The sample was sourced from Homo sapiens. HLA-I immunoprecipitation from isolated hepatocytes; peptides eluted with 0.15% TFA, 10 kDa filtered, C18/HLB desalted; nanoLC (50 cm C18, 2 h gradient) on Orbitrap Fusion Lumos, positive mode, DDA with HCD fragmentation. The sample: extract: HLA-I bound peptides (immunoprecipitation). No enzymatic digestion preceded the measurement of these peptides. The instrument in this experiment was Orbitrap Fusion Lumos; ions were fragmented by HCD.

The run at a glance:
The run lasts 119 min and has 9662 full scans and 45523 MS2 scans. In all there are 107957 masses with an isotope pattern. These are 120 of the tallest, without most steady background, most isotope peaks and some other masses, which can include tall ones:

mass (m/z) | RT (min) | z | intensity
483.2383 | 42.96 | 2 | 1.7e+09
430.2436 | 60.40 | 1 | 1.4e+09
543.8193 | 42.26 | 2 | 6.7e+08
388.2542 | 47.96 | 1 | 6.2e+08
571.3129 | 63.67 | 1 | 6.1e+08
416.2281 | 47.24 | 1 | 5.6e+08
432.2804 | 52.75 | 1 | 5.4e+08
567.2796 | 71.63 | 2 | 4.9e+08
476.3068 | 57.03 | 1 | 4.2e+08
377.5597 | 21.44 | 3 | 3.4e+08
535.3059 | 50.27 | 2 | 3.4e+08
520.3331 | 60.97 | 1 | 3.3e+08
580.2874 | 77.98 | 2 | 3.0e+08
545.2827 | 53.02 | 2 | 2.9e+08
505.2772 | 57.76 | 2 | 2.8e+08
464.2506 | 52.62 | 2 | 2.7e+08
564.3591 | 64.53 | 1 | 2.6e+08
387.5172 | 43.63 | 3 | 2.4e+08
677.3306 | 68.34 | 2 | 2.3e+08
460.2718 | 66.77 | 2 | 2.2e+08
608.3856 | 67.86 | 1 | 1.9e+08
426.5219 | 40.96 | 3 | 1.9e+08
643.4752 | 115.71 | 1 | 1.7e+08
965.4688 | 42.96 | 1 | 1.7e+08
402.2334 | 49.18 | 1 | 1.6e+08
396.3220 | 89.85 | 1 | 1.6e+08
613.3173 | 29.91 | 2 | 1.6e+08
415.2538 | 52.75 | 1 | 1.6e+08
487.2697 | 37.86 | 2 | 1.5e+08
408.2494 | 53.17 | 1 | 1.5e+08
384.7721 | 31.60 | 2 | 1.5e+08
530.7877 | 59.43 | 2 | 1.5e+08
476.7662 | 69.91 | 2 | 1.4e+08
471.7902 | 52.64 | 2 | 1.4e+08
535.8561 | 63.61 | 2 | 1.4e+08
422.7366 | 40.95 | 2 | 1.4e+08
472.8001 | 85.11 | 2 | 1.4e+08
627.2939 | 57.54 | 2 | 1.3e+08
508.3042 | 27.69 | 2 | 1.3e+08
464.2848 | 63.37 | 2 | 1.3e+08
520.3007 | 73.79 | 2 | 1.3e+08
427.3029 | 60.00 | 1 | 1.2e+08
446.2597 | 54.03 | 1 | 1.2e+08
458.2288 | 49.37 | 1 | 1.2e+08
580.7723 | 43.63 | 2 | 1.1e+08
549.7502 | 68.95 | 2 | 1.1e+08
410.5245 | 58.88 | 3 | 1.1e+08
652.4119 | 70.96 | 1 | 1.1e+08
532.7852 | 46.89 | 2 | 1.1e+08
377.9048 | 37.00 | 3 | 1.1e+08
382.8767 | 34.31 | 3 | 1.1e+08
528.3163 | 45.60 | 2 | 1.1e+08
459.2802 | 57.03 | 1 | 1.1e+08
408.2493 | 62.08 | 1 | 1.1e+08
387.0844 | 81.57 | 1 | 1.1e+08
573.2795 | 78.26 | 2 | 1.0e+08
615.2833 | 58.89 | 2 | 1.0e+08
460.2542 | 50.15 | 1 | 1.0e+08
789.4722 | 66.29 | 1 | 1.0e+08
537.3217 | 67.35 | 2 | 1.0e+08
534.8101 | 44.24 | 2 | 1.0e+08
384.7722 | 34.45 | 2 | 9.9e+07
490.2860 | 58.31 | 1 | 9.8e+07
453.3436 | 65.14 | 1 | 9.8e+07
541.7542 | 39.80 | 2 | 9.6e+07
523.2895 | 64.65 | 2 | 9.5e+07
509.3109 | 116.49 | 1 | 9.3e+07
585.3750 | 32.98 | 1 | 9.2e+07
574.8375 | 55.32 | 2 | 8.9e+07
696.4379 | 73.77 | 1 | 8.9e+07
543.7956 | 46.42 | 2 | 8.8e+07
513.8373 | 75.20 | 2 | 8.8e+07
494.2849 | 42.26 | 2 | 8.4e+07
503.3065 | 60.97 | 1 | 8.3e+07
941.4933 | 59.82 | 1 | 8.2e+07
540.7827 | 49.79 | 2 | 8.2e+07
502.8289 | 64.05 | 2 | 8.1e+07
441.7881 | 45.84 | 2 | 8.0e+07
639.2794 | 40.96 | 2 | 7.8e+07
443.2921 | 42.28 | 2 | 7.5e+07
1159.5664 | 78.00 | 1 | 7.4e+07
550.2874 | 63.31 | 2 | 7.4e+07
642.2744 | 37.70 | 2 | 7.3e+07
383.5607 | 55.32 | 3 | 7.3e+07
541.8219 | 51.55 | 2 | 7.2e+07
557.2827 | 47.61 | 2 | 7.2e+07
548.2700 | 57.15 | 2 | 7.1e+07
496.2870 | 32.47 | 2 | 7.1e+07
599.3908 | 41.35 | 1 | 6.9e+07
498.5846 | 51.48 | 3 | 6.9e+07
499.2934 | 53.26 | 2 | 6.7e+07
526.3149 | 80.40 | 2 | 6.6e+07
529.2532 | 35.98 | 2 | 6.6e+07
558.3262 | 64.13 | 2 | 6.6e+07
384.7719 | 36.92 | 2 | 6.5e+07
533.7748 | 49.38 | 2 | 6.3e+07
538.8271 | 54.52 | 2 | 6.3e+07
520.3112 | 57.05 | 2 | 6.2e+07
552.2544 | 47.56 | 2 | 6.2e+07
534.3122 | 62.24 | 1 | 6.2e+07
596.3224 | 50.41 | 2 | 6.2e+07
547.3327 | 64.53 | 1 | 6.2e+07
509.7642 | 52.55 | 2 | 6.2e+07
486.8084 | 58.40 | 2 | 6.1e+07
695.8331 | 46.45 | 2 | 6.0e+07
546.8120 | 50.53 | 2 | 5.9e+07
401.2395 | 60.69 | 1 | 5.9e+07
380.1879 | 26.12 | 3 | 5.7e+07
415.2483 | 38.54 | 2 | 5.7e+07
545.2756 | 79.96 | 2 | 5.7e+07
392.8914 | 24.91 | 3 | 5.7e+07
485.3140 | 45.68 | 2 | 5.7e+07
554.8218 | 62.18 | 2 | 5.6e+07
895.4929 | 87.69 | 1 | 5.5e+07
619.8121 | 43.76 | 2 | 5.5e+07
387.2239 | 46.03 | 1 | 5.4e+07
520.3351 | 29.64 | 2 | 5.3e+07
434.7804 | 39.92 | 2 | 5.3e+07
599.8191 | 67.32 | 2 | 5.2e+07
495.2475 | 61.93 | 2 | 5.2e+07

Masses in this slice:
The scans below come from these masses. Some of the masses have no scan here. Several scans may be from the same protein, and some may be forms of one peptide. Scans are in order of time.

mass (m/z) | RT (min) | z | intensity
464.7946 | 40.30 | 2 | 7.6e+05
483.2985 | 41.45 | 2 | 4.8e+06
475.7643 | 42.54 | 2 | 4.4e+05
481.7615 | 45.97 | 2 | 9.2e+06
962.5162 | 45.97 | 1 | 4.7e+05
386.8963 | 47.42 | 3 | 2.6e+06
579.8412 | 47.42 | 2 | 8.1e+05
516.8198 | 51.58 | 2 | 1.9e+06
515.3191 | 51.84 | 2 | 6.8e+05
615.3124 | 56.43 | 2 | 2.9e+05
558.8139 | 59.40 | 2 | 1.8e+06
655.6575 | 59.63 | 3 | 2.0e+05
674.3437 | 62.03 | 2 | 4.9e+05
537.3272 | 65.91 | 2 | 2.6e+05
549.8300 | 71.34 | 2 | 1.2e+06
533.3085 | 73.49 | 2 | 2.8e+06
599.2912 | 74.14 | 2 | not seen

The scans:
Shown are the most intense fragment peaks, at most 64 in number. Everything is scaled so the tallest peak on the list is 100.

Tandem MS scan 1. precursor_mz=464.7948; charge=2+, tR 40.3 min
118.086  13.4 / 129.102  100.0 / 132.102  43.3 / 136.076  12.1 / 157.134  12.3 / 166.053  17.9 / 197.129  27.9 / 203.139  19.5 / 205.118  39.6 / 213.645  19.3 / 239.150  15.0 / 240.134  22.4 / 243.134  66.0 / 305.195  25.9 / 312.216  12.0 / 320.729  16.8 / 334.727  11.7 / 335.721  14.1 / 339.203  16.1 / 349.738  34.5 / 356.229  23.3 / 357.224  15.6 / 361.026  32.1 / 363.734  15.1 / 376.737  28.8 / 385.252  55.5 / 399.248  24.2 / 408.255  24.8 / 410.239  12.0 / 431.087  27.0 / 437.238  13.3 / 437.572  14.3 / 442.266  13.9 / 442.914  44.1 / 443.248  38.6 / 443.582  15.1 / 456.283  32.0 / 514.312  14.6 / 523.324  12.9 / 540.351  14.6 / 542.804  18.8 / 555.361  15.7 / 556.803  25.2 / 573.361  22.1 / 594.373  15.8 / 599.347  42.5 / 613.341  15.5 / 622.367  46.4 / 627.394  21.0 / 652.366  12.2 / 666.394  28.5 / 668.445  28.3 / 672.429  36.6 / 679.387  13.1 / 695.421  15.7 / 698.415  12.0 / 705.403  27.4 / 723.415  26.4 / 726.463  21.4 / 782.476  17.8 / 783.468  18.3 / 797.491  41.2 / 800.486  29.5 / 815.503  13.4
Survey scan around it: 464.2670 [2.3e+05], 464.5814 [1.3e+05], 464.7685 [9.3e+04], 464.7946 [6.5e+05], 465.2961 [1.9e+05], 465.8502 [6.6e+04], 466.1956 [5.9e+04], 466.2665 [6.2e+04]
Match: KQVKALEI
Confidence: secure
Labelled peaks:
y1 132.102
b2-H2O 239.150
b2-NH3 240.134
y2-H2O 243.134
b6++ 334.727
b3-NH3 339.203
b3 356.229
b7++ 399.248
int KALE 442.266
precursor-NH3++ 456.283
b5 555.361
y5 573.361
b6 668.445
y6 672.429
y7-H2O 782.476
y7-NH3 783.468
b7 797.491
y7 800.486

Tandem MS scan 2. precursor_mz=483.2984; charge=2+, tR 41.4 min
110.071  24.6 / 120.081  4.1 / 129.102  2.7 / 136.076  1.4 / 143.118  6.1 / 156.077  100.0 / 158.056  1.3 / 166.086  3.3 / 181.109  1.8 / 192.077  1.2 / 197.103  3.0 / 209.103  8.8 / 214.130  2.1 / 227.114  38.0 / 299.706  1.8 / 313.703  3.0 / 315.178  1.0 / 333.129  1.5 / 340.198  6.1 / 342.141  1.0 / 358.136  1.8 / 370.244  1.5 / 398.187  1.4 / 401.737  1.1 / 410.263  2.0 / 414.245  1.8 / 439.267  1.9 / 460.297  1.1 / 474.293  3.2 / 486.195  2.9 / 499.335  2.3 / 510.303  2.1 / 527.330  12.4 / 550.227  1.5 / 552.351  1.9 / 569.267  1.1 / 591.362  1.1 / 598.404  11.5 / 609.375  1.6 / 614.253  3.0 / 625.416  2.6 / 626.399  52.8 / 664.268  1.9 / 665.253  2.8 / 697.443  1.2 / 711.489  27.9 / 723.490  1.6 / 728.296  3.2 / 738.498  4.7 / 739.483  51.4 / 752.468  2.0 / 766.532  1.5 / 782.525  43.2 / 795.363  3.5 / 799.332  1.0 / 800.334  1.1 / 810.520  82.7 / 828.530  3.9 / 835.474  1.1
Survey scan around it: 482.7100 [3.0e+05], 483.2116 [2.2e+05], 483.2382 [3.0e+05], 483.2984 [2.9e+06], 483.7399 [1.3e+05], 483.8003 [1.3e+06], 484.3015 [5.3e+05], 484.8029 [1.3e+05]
Match: GRTVLVIAH
Confidence: secure
Labelled peaks:
imm H 110.071
y1 156.077
b2-NH3 197.103
y2-H2O 209.103
b2 214.130
y2 227.114
b6++ 313.703
b3 315.178
y3 340.198
b7++ 370.244
b4 414.245
y4 439.267
precursor-H2O++ 474.293
a5 499.335
b5-NH3 510.303
b5 527.330
y5 552.351
a6 598.404
b6-NH3 609.375
b6 626.399
a7 711.489
b7 739.483
y7 752.468
a8 782.525
b8 810.520

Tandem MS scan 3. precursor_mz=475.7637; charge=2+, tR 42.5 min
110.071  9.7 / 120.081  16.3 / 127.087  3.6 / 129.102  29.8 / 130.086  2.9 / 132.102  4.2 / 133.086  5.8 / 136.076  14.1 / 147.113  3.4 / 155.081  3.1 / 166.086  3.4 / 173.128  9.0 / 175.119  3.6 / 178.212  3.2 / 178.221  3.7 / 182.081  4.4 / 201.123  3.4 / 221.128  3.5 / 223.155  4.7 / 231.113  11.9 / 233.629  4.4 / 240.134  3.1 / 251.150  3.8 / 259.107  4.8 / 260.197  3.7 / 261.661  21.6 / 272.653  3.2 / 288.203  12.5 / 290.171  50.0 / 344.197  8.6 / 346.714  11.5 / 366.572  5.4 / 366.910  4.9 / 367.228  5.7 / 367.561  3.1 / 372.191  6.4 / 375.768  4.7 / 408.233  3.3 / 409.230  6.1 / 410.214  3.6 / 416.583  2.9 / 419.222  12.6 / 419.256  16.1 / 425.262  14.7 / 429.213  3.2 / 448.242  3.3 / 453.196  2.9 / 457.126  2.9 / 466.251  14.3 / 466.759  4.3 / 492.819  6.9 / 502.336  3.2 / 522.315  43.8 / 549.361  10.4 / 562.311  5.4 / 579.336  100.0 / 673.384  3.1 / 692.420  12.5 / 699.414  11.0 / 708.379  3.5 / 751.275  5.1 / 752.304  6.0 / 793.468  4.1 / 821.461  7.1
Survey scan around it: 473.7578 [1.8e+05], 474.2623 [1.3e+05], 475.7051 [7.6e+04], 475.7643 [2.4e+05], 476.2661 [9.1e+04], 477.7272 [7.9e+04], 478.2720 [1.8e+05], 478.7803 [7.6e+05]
Match: [-17.0265]-QFIGPHRI
Confidence: probable
Labelled peaks:
imm H 110.071
imm F 120.081
int GP-CO 127.087
y1 132.102
int GP 155.081
a2 231.113
b2 259.107
y4++ 261.661
y2 288.203
y5++ 290.171
a3 344.197
y6++ 346.714
b3 372.191
y3-NH3 408.233
b7++ 410.214
y3 425.262
b4 429.213
int GPHR 448.242
precursor-H2O++ 466.759
y4 522.315
y5-NH3 562.311
y5 579.336
y6 692.420

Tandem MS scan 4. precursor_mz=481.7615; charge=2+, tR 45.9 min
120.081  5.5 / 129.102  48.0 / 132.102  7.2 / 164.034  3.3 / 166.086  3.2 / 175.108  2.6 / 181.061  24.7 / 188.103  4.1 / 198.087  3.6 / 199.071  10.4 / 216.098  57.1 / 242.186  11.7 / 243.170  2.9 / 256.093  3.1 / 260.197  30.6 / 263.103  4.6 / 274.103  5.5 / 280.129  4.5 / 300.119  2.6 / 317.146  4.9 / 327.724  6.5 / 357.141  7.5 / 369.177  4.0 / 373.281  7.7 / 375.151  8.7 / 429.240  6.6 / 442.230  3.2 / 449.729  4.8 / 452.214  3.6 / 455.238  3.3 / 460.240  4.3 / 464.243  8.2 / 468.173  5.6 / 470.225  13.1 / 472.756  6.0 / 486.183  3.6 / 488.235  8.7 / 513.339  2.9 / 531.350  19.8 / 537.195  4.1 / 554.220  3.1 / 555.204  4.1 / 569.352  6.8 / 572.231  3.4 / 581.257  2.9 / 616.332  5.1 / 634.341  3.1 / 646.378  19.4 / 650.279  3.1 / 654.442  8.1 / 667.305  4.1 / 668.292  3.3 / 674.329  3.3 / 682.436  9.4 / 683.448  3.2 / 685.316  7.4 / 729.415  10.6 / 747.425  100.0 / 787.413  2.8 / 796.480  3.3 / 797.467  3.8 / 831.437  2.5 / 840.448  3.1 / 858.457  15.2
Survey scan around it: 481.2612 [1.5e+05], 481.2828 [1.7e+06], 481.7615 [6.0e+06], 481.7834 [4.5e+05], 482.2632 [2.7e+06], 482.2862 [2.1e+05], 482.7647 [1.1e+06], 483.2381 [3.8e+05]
Match: SQTDGTLKI
Confidence: secure
Labelled peaks:
y1 132.102
a2 188.103
b2-H2O 198.087
b2-NH3 199.071
b2 216.098
y2-H2O 242.186
y2-NH3 243.170
int TDG-H2O 256.093
y2 260.197
int TDG 274.103
b3-NH3 300.119
b3 317.146
y3 373.281
int TDGT 375.151
y8-H2O++ 429.240
precursor-H2O++ 472.756
y5-H2O 513.339
y5 531.350
b6-H2O 572.231
y6 646.378
b7-H2O 685.316
y7-H2O 729.415
y7 747.425
y8-NH3 858.457

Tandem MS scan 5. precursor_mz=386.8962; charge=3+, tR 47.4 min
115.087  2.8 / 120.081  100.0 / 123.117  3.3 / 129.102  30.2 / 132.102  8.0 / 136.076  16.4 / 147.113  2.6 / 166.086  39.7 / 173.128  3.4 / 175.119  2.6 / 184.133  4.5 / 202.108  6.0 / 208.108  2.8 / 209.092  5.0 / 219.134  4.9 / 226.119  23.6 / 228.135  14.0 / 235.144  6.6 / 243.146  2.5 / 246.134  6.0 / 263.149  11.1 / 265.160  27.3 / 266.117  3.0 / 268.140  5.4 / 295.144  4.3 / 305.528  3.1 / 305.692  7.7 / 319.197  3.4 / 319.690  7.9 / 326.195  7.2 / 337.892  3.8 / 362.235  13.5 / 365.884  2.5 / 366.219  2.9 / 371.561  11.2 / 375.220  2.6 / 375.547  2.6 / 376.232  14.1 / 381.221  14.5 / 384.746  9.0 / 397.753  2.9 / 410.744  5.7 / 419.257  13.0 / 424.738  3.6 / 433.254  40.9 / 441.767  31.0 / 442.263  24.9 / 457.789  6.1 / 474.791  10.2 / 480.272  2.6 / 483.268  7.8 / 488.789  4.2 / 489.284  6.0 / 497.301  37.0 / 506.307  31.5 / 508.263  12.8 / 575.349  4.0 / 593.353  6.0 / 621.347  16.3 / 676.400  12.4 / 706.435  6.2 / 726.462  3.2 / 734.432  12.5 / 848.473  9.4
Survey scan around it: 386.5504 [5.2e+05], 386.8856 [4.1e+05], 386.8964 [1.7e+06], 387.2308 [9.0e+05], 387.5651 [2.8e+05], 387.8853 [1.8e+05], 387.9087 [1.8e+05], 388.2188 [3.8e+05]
Match: [-17.0265]-QRTRLLNKF
Confidence: secure
Labelled peaks:
imm F 120.081
y1 166.086
int LN 228.135
int NK 243.146
b4++ 263.149
b2 268.140
b5++ 319.690
b6++ 376.232
precursor-NH3+++ 381.221
b7-NH3++ 424.738
b7++ 433.254
b8-NH3++ 488.789
b8++ 497.301
b4-NH3 508.263
b5-NH3 621.347
b6-NH3 734.432
b7-NH3 848.473

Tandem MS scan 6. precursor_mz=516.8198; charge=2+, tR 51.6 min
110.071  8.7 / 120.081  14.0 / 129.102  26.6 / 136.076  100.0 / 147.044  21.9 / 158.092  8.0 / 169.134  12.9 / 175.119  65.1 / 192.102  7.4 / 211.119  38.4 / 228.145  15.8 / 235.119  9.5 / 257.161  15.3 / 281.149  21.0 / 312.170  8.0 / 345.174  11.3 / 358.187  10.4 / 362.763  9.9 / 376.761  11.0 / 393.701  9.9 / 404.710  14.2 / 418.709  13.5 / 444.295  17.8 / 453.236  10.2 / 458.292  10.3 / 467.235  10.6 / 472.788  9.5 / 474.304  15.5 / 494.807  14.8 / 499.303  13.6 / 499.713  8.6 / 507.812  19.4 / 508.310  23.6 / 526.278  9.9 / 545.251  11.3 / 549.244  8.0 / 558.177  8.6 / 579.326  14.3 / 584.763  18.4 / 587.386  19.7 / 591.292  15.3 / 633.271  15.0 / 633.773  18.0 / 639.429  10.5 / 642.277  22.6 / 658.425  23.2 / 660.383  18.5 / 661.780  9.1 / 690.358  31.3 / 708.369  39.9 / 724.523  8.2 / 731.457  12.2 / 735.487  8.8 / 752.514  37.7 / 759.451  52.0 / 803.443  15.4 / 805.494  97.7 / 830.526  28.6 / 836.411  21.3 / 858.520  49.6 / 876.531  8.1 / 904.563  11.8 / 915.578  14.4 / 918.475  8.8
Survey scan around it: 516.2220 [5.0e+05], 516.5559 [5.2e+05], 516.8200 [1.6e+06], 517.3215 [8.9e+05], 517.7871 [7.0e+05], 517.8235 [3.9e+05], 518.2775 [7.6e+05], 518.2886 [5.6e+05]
Match: ARFALTVVR
Confidence: secure
Labelled peaks:
imm F 120.081
y1-NH3 158.092
y1 175.119
b2-NH3 211.119
b2 228.145
y2-NH3 257.161
b3-NH3 358.187
y8-NH3++ 472.788
y4 474.304
precursor-H2O++ 507.812
precursor-NH3++ 508.310
y5 587.386
y6 658.425
b6 660.383
a7 731.457
b7 759.451
y7 805.494
a8 830.526
b8 858.520
Probably co-isolated: KVARAILYV, 2+, precursor 516.83. Ions: y2 281.149, b6 639.429, b7 752.514, y8 904.563, b8 915.578

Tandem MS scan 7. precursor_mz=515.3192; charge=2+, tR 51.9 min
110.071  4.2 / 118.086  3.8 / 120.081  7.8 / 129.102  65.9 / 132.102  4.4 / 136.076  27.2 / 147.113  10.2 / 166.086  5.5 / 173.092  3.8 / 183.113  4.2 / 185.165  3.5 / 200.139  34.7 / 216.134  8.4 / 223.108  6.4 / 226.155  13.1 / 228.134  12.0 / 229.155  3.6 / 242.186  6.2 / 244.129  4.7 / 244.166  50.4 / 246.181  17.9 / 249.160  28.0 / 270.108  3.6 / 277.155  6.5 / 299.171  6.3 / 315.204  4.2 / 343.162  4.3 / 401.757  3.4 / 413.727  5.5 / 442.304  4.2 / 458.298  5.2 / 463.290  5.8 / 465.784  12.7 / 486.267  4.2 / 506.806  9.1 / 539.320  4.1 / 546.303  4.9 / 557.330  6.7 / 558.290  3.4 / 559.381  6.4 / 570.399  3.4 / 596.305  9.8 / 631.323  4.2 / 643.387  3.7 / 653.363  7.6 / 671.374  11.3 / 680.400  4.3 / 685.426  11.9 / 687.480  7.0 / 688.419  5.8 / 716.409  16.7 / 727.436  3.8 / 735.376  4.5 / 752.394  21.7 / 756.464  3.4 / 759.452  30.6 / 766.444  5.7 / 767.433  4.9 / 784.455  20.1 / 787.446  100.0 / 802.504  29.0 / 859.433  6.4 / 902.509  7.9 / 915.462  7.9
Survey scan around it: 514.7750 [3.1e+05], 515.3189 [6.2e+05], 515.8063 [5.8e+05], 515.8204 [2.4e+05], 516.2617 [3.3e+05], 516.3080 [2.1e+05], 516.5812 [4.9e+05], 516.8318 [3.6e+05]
Match: NLDKSILKV
Confidence: secure
Labelled peaks:
y1 118.086
a2 200.139
b2 228.134
y2-NH3 229.155
y2 246.181
b3 343.162
y7++ 401.757
int KSIL 442.304
y8++ 458.298
precursor-NH3++ 506.806
b5 558.290
y5 559.381
b6-H2O 653.363
b6 671.374
y6 687.480
a7 756.464
b7-H2O 766.444
b7-NH3 767.433
b7 784.455
y7 802.504

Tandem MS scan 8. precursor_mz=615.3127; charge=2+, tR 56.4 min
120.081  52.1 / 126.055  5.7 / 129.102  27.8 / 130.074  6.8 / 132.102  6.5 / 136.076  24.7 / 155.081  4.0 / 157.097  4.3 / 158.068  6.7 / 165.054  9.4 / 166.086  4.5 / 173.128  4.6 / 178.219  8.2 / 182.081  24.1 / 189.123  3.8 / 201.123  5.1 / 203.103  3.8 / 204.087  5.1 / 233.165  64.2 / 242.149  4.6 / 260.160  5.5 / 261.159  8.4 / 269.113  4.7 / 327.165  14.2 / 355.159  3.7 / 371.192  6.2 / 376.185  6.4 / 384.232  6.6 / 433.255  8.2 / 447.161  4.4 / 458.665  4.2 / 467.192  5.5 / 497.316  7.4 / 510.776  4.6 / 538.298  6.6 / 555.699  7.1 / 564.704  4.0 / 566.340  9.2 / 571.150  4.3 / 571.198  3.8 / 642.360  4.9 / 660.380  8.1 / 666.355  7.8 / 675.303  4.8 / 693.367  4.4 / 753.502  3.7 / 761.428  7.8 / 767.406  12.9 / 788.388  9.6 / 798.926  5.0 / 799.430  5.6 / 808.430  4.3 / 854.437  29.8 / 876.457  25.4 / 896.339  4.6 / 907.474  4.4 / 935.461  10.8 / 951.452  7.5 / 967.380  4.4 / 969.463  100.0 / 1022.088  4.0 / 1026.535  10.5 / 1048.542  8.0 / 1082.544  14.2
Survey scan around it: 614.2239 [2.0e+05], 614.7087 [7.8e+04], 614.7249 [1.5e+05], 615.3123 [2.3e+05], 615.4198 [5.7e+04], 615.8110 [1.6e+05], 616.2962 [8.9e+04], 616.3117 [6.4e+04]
Match: FLDSTQRSLY
Confidence: secure
Labelled peaks:
imm F 120.081
imm Y 136.076
int SL-CO 173.128
y1 182.081
int SL 201.123
a2 233.165
b2 261.159
b3 376.185
y4 538.298
y5 666.355
b6-NH3 675.303
y6 767.406
y7 854.437
b8 935.461
y8-H2O 951.452
y8 969.463
b9 1048.542
y9 1082.544

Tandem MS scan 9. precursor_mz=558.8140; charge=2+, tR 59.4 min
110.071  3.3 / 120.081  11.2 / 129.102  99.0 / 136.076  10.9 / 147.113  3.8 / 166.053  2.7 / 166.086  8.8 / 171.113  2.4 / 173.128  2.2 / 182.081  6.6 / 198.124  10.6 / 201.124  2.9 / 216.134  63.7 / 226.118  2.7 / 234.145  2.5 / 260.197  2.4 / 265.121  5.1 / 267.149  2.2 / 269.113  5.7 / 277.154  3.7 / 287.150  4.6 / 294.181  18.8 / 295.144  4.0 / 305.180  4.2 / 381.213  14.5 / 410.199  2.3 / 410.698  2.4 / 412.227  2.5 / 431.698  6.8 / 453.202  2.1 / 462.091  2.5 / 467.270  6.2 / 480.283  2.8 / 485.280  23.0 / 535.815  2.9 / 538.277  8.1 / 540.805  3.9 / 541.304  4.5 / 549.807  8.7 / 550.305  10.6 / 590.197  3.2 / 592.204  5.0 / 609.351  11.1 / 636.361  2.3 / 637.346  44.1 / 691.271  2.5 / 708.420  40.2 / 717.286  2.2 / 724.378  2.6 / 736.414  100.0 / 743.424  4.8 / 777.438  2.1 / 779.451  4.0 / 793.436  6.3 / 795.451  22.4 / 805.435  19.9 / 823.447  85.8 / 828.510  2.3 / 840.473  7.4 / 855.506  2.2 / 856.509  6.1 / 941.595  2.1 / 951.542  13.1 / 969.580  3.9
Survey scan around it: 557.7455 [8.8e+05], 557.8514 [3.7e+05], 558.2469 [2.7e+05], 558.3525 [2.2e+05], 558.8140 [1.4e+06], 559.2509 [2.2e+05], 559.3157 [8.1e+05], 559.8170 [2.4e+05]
Match: FRSFVVSKF
Confidence: secure
Labelled peaks:
imm F 120.081
y1 166.086
int SK-H2O 198.124
int SK 216.134
y2-NH3 277.154
b2-NH3 287.150
y2 294.181
y3 381.213
b7++ 412.227
b8-H2O++ 467.270
y4 480.283
y8++ 485.280
b4 538.277
precursor-H2O++ 549.807
precursor-NH3++ 550.305
a5 609.351
b5 637.346
a6 708.420
b6 736.414
a7 795.451
b7-H2O 805.435
b7 823.447
b8 951.542

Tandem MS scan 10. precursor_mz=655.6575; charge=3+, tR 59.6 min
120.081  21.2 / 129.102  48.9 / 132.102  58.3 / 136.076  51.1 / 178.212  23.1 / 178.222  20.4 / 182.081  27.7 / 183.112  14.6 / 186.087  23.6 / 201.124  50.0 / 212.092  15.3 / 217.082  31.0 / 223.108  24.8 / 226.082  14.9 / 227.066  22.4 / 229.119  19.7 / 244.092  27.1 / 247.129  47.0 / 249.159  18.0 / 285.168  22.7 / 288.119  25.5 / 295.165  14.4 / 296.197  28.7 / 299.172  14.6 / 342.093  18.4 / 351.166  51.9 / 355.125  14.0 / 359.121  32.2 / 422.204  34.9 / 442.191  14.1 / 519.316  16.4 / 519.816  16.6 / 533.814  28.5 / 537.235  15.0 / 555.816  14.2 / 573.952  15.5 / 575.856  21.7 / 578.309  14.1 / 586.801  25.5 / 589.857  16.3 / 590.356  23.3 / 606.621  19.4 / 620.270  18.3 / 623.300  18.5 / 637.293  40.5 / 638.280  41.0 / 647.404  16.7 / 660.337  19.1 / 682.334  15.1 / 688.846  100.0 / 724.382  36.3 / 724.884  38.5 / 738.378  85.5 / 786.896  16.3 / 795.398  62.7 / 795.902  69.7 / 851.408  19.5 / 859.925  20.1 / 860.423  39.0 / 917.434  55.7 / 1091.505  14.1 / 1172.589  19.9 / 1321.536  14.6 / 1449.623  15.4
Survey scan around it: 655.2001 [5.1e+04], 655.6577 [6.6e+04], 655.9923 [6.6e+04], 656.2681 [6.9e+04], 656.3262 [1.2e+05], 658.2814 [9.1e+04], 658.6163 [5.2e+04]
Match: LSLAKGDRSEDFGVNEDL
Confidence: probable
Labelled peaks:
imm F 120.081
y1 132.102
b2-H2O 183.112
b2 201.124
y2-H2O 229.119
y2 247.129
b3-H2O 296.197
int NED 359.121
b11++ 586.801
b12++ 660.337
b13++ 688.846
b14++ 738.378
b15-NH3++ 786.896
b15++ 795.398
b15++ iso1 795.902
b16-NH3++ 851.408
b16++ 859.925
b16++ iso1 860.423
b17++ 917.434
b11 1172.589

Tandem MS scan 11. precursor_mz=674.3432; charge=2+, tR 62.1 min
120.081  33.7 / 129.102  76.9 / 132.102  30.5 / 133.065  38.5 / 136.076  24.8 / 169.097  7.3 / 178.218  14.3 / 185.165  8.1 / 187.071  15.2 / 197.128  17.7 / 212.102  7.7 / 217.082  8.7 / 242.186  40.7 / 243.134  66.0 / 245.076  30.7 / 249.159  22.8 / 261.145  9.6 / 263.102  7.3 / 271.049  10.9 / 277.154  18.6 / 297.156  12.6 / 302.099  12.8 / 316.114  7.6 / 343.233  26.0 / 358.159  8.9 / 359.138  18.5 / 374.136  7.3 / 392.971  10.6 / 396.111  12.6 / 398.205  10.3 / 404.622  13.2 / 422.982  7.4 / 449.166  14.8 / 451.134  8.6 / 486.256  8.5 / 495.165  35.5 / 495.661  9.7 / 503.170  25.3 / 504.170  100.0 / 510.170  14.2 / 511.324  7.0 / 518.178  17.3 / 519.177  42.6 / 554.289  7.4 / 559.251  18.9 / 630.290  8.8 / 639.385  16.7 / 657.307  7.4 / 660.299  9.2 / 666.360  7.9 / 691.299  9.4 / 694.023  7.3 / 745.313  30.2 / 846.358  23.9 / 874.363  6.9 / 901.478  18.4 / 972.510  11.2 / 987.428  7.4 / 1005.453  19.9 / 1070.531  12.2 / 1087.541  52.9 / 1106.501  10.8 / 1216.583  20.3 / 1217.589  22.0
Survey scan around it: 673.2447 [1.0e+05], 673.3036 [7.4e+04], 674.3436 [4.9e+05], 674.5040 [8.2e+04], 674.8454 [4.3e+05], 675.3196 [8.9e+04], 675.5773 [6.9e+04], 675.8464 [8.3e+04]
Match: LKTPAQFDADEL
Confidence: secure
Labelled peaks:
imm F 120.081
y1 132.102
b2 242.186
y2-H2O 243.134
y2 261.145
int PAQ 297.156
int DAD 302.099
int ADE 316.114
b3 343.233
y3-H2O 358.159
int TPAQ 398.205
int FDAD 449.166
b5 511.324
int PAQFD 559.251
int PAQFDA 630.290
b6 639.385
y6-H2O 691.299
b8 901.478
b9 972.510
y9 1005.453
b10 1087.541
y10 1106.501
b11 1216.583
b11 iso1 1217.589

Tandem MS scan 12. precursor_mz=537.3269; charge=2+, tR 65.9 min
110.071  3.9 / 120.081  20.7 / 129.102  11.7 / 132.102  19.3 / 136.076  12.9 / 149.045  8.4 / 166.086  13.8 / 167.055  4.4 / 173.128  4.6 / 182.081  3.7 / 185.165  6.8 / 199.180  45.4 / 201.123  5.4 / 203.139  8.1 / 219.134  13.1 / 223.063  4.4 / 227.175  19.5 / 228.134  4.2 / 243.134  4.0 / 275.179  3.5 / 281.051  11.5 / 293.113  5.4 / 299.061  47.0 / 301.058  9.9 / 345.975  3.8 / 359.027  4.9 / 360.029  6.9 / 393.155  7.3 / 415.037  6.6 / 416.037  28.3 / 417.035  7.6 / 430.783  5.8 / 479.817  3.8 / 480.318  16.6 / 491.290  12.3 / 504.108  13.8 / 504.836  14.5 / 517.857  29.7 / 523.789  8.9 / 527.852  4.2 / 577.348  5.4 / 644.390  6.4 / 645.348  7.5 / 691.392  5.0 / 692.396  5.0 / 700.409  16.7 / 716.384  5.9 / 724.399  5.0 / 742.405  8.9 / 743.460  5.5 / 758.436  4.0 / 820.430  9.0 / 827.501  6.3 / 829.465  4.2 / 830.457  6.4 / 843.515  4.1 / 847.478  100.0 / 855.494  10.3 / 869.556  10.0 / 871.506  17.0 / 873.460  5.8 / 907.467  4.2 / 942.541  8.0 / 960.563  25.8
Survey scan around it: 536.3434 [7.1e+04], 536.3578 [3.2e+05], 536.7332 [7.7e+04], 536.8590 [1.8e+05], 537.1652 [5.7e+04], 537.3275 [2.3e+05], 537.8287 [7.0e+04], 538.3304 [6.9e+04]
Match: ILFNRVQAI
Confidence: secure
Labelled peaks:
imm F 120.081
y1 132.102
a2 199.180
y2 203.139
b2 227.175
b5 644.390
y6 700.409
b6 743.460
y7-NH3 830.457
a7 843.515
y7 847.478
b7 871.506
y8 960.563

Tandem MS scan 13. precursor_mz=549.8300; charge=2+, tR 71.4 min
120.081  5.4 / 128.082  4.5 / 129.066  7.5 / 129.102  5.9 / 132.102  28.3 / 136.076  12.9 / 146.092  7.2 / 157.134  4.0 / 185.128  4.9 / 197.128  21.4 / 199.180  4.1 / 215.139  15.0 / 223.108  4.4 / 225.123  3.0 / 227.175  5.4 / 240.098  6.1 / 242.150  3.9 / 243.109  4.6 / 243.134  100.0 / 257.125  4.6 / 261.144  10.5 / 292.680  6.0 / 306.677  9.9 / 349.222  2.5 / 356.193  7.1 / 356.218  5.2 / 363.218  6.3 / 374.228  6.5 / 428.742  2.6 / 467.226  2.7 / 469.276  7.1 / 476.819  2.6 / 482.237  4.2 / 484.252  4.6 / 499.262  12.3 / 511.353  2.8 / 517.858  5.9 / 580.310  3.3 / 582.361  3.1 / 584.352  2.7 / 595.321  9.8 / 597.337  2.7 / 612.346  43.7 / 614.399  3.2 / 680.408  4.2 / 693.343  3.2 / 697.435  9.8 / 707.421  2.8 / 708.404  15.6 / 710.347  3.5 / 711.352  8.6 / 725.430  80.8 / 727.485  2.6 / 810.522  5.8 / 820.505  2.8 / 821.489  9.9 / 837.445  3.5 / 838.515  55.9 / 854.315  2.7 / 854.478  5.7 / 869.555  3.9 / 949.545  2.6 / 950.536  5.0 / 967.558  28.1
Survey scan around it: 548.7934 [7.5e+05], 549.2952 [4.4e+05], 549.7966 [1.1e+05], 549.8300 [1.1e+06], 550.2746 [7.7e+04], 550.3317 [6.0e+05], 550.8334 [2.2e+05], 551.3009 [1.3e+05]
Match: KQNQLILEI
Confidence: secure
Labelled peaks:
y1 132.102
int LI-CO 199.180
int LI 227.175
int QL 242.150
int QN 243.109
y2-H2O 243.134
y2 261.144
b5++ 306.677
int NQL 356.193
y3-H2O 356.218
b6++ 363.218
y3 374.228
int NQLI 469.276
b4-NH3 482.237
int QNQL 484.252
b4 499.262
a5 584.352
b5-NH3 595.321
b5 612.346
a6 697.435
b6-H2O 707.421
b6-NH3 708.404
b6 725.430
a7 810.522
b7-H2O 820.505
b7-NH3 821.489
b7 838.515
b8-H2O 949.545
b8-NH3 950.536
b8 967.558

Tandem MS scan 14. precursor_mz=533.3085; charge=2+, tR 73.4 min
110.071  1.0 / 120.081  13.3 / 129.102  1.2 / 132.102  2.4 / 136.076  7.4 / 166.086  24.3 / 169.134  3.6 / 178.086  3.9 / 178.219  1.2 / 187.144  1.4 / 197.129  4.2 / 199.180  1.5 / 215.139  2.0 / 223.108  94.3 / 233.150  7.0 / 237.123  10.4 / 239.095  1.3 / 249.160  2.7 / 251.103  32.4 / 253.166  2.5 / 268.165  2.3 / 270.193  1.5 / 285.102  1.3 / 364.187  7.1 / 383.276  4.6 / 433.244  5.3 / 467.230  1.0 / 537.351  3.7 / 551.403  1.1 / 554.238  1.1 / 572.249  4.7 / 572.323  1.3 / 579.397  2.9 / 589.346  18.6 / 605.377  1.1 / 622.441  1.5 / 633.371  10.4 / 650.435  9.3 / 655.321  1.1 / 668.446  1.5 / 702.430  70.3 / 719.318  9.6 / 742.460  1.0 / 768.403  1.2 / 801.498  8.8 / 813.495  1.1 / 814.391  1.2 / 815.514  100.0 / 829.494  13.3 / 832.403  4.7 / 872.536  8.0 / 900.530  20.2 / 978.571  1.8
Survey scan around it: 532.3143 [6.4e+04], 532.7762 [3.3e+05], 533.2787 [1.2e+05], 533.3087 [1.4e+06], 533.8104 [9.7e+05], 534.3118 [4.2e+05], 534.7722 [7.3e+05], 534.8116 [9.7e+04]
Match: SYILRPVAF
Confidence: secure
Labelled peaks:
imm F 120.081
imm Y 136.076
y1 166.086
int PV-CO 169.134
int PV 197.129
a2 223.108
y2 237.123
b2 251.103
int PVA 268.165
int LR 270.193
b3 364.187
int ILR 383.276
y4 433.244
y5-NH3 572.323
y5 589.346
a5 605.377
b5 633.371
y6 702.430
a7 801.498
y7 815.514
b7 829.494
a8 872.536
b8 900.530
y8 978.571

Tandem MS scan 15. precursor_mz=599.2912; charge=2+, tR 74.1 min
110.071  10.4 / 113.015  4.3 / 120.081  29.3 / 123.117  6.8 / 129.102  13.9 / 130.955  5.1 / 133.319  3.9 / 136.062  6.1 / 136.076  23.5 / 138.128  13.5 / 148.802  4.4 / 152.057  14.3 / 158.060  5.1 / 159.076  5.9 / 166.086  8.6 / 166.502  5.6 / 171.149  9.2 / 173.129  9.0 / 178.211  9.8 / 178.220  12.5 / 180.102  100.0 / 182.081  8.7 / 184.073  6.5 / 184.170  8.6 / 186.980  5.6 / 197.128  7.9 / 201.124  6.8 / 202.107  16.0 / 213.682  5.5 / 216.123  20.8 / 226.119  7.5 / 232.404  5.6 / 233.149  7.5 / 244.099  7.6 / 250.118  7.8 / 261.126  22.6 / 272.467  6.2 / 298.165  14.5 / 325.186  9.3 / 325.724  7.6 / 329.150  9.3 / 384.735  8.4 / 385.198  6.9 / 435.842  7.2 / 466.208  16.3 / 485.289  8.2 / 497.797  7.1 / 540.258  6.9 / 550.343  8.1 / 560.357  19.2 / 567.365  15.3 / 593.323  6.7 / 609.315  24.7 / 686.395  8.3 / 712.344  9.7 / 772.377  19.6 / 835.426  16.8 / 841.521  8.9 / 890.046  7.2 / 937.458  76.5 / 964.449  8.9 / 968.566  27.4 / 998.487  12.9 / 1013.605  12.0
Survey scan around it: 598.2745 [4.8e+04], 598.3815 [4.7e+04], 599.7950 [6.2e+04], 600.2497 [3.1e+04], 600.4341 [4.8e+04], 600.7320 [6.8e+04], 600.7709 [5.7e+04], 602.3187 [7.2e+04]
Match: IM[+15.9949]PQVFHYF
Confidence: probable
Labelled peaks:
imm H 110.071
imm F 120.081
imm Y 136.076
y1 166.086
b2-CH4SO 197.128
b2 261.126
int PQV 325.186
y2 329.150
y3 466.208
int PQVFH 609.315
y5 712.344
int PQVFHY 772.377
y7 937.458

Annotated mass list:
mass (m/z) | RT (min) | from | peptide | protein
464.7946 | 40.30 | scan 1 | KQVKALEI | AKAP9
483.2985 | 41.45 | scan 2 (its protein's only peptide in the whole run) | GRTVLVIAH | ABCB8 (or a close relative) (rests on one peptide)
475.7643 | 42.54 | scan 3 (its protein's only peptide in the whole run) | [-17.0265]-QFIGPHRI | TXNRD1 (rests on one peptide)
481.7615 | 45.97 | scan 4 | SQTDGTLKI | AKAP9
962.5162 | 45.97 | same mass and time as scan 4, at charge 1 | SQTDGTLKI | AKAP9
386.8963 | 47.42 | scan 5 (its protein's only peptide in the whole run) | [-17.0265]-QRTRLLNKF | CTNNBL1 (rests on one peptide)
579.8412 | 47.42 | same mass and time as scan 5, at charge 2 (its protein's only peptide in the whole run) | [-17.0265]-QRTRLLNKF | CTNNBL1 (rests on one peptide)
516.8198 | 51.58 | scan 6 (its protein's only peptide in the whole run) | ARFALTVVR | TIGAR (rests on one peptide)
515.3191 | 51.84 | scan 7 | NLDKSILKV | DHX29
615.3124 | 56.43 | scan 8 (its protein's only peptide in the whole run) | FLDSTQRSLY | ZNF333 (rests on one peptide)
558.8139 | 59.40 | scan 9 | FRSFVVSKF | SON
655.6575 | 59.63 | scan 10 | LSLAKGDRSEDFGVNEDL | ANXA1
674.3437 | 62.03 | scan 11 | LKTPAQFDADEL | ANXA1
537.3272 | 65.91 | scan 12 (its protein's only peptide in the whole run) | ILFNRVQAI | CWF19L1 (rests on one peptide)
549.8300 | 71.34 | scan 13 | KQNQLILEI | AKAP9
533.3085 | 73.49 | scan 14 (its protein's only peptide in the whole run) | SYILRPVAF | SLC28A1 (rests on one peptide)
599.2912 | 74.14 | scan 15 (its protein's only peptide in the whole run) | IM[+15.9949]PQVFHYF | PKHD1 (rests on one peptide)

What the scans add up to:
- Scans 1, 4 and 13: 3 peptides of A-kinase anchor protein 9 (AKAP9, Q99996). These scans cover residues 691-699, 2021-2028 and 2780-2788 of its 3907 residues.
- Scans 10 and 11: 2 peptides of Annexin A1 (ANXA1, P04083). These scans cover residues 112-123 and 181-198 of its 346 residues.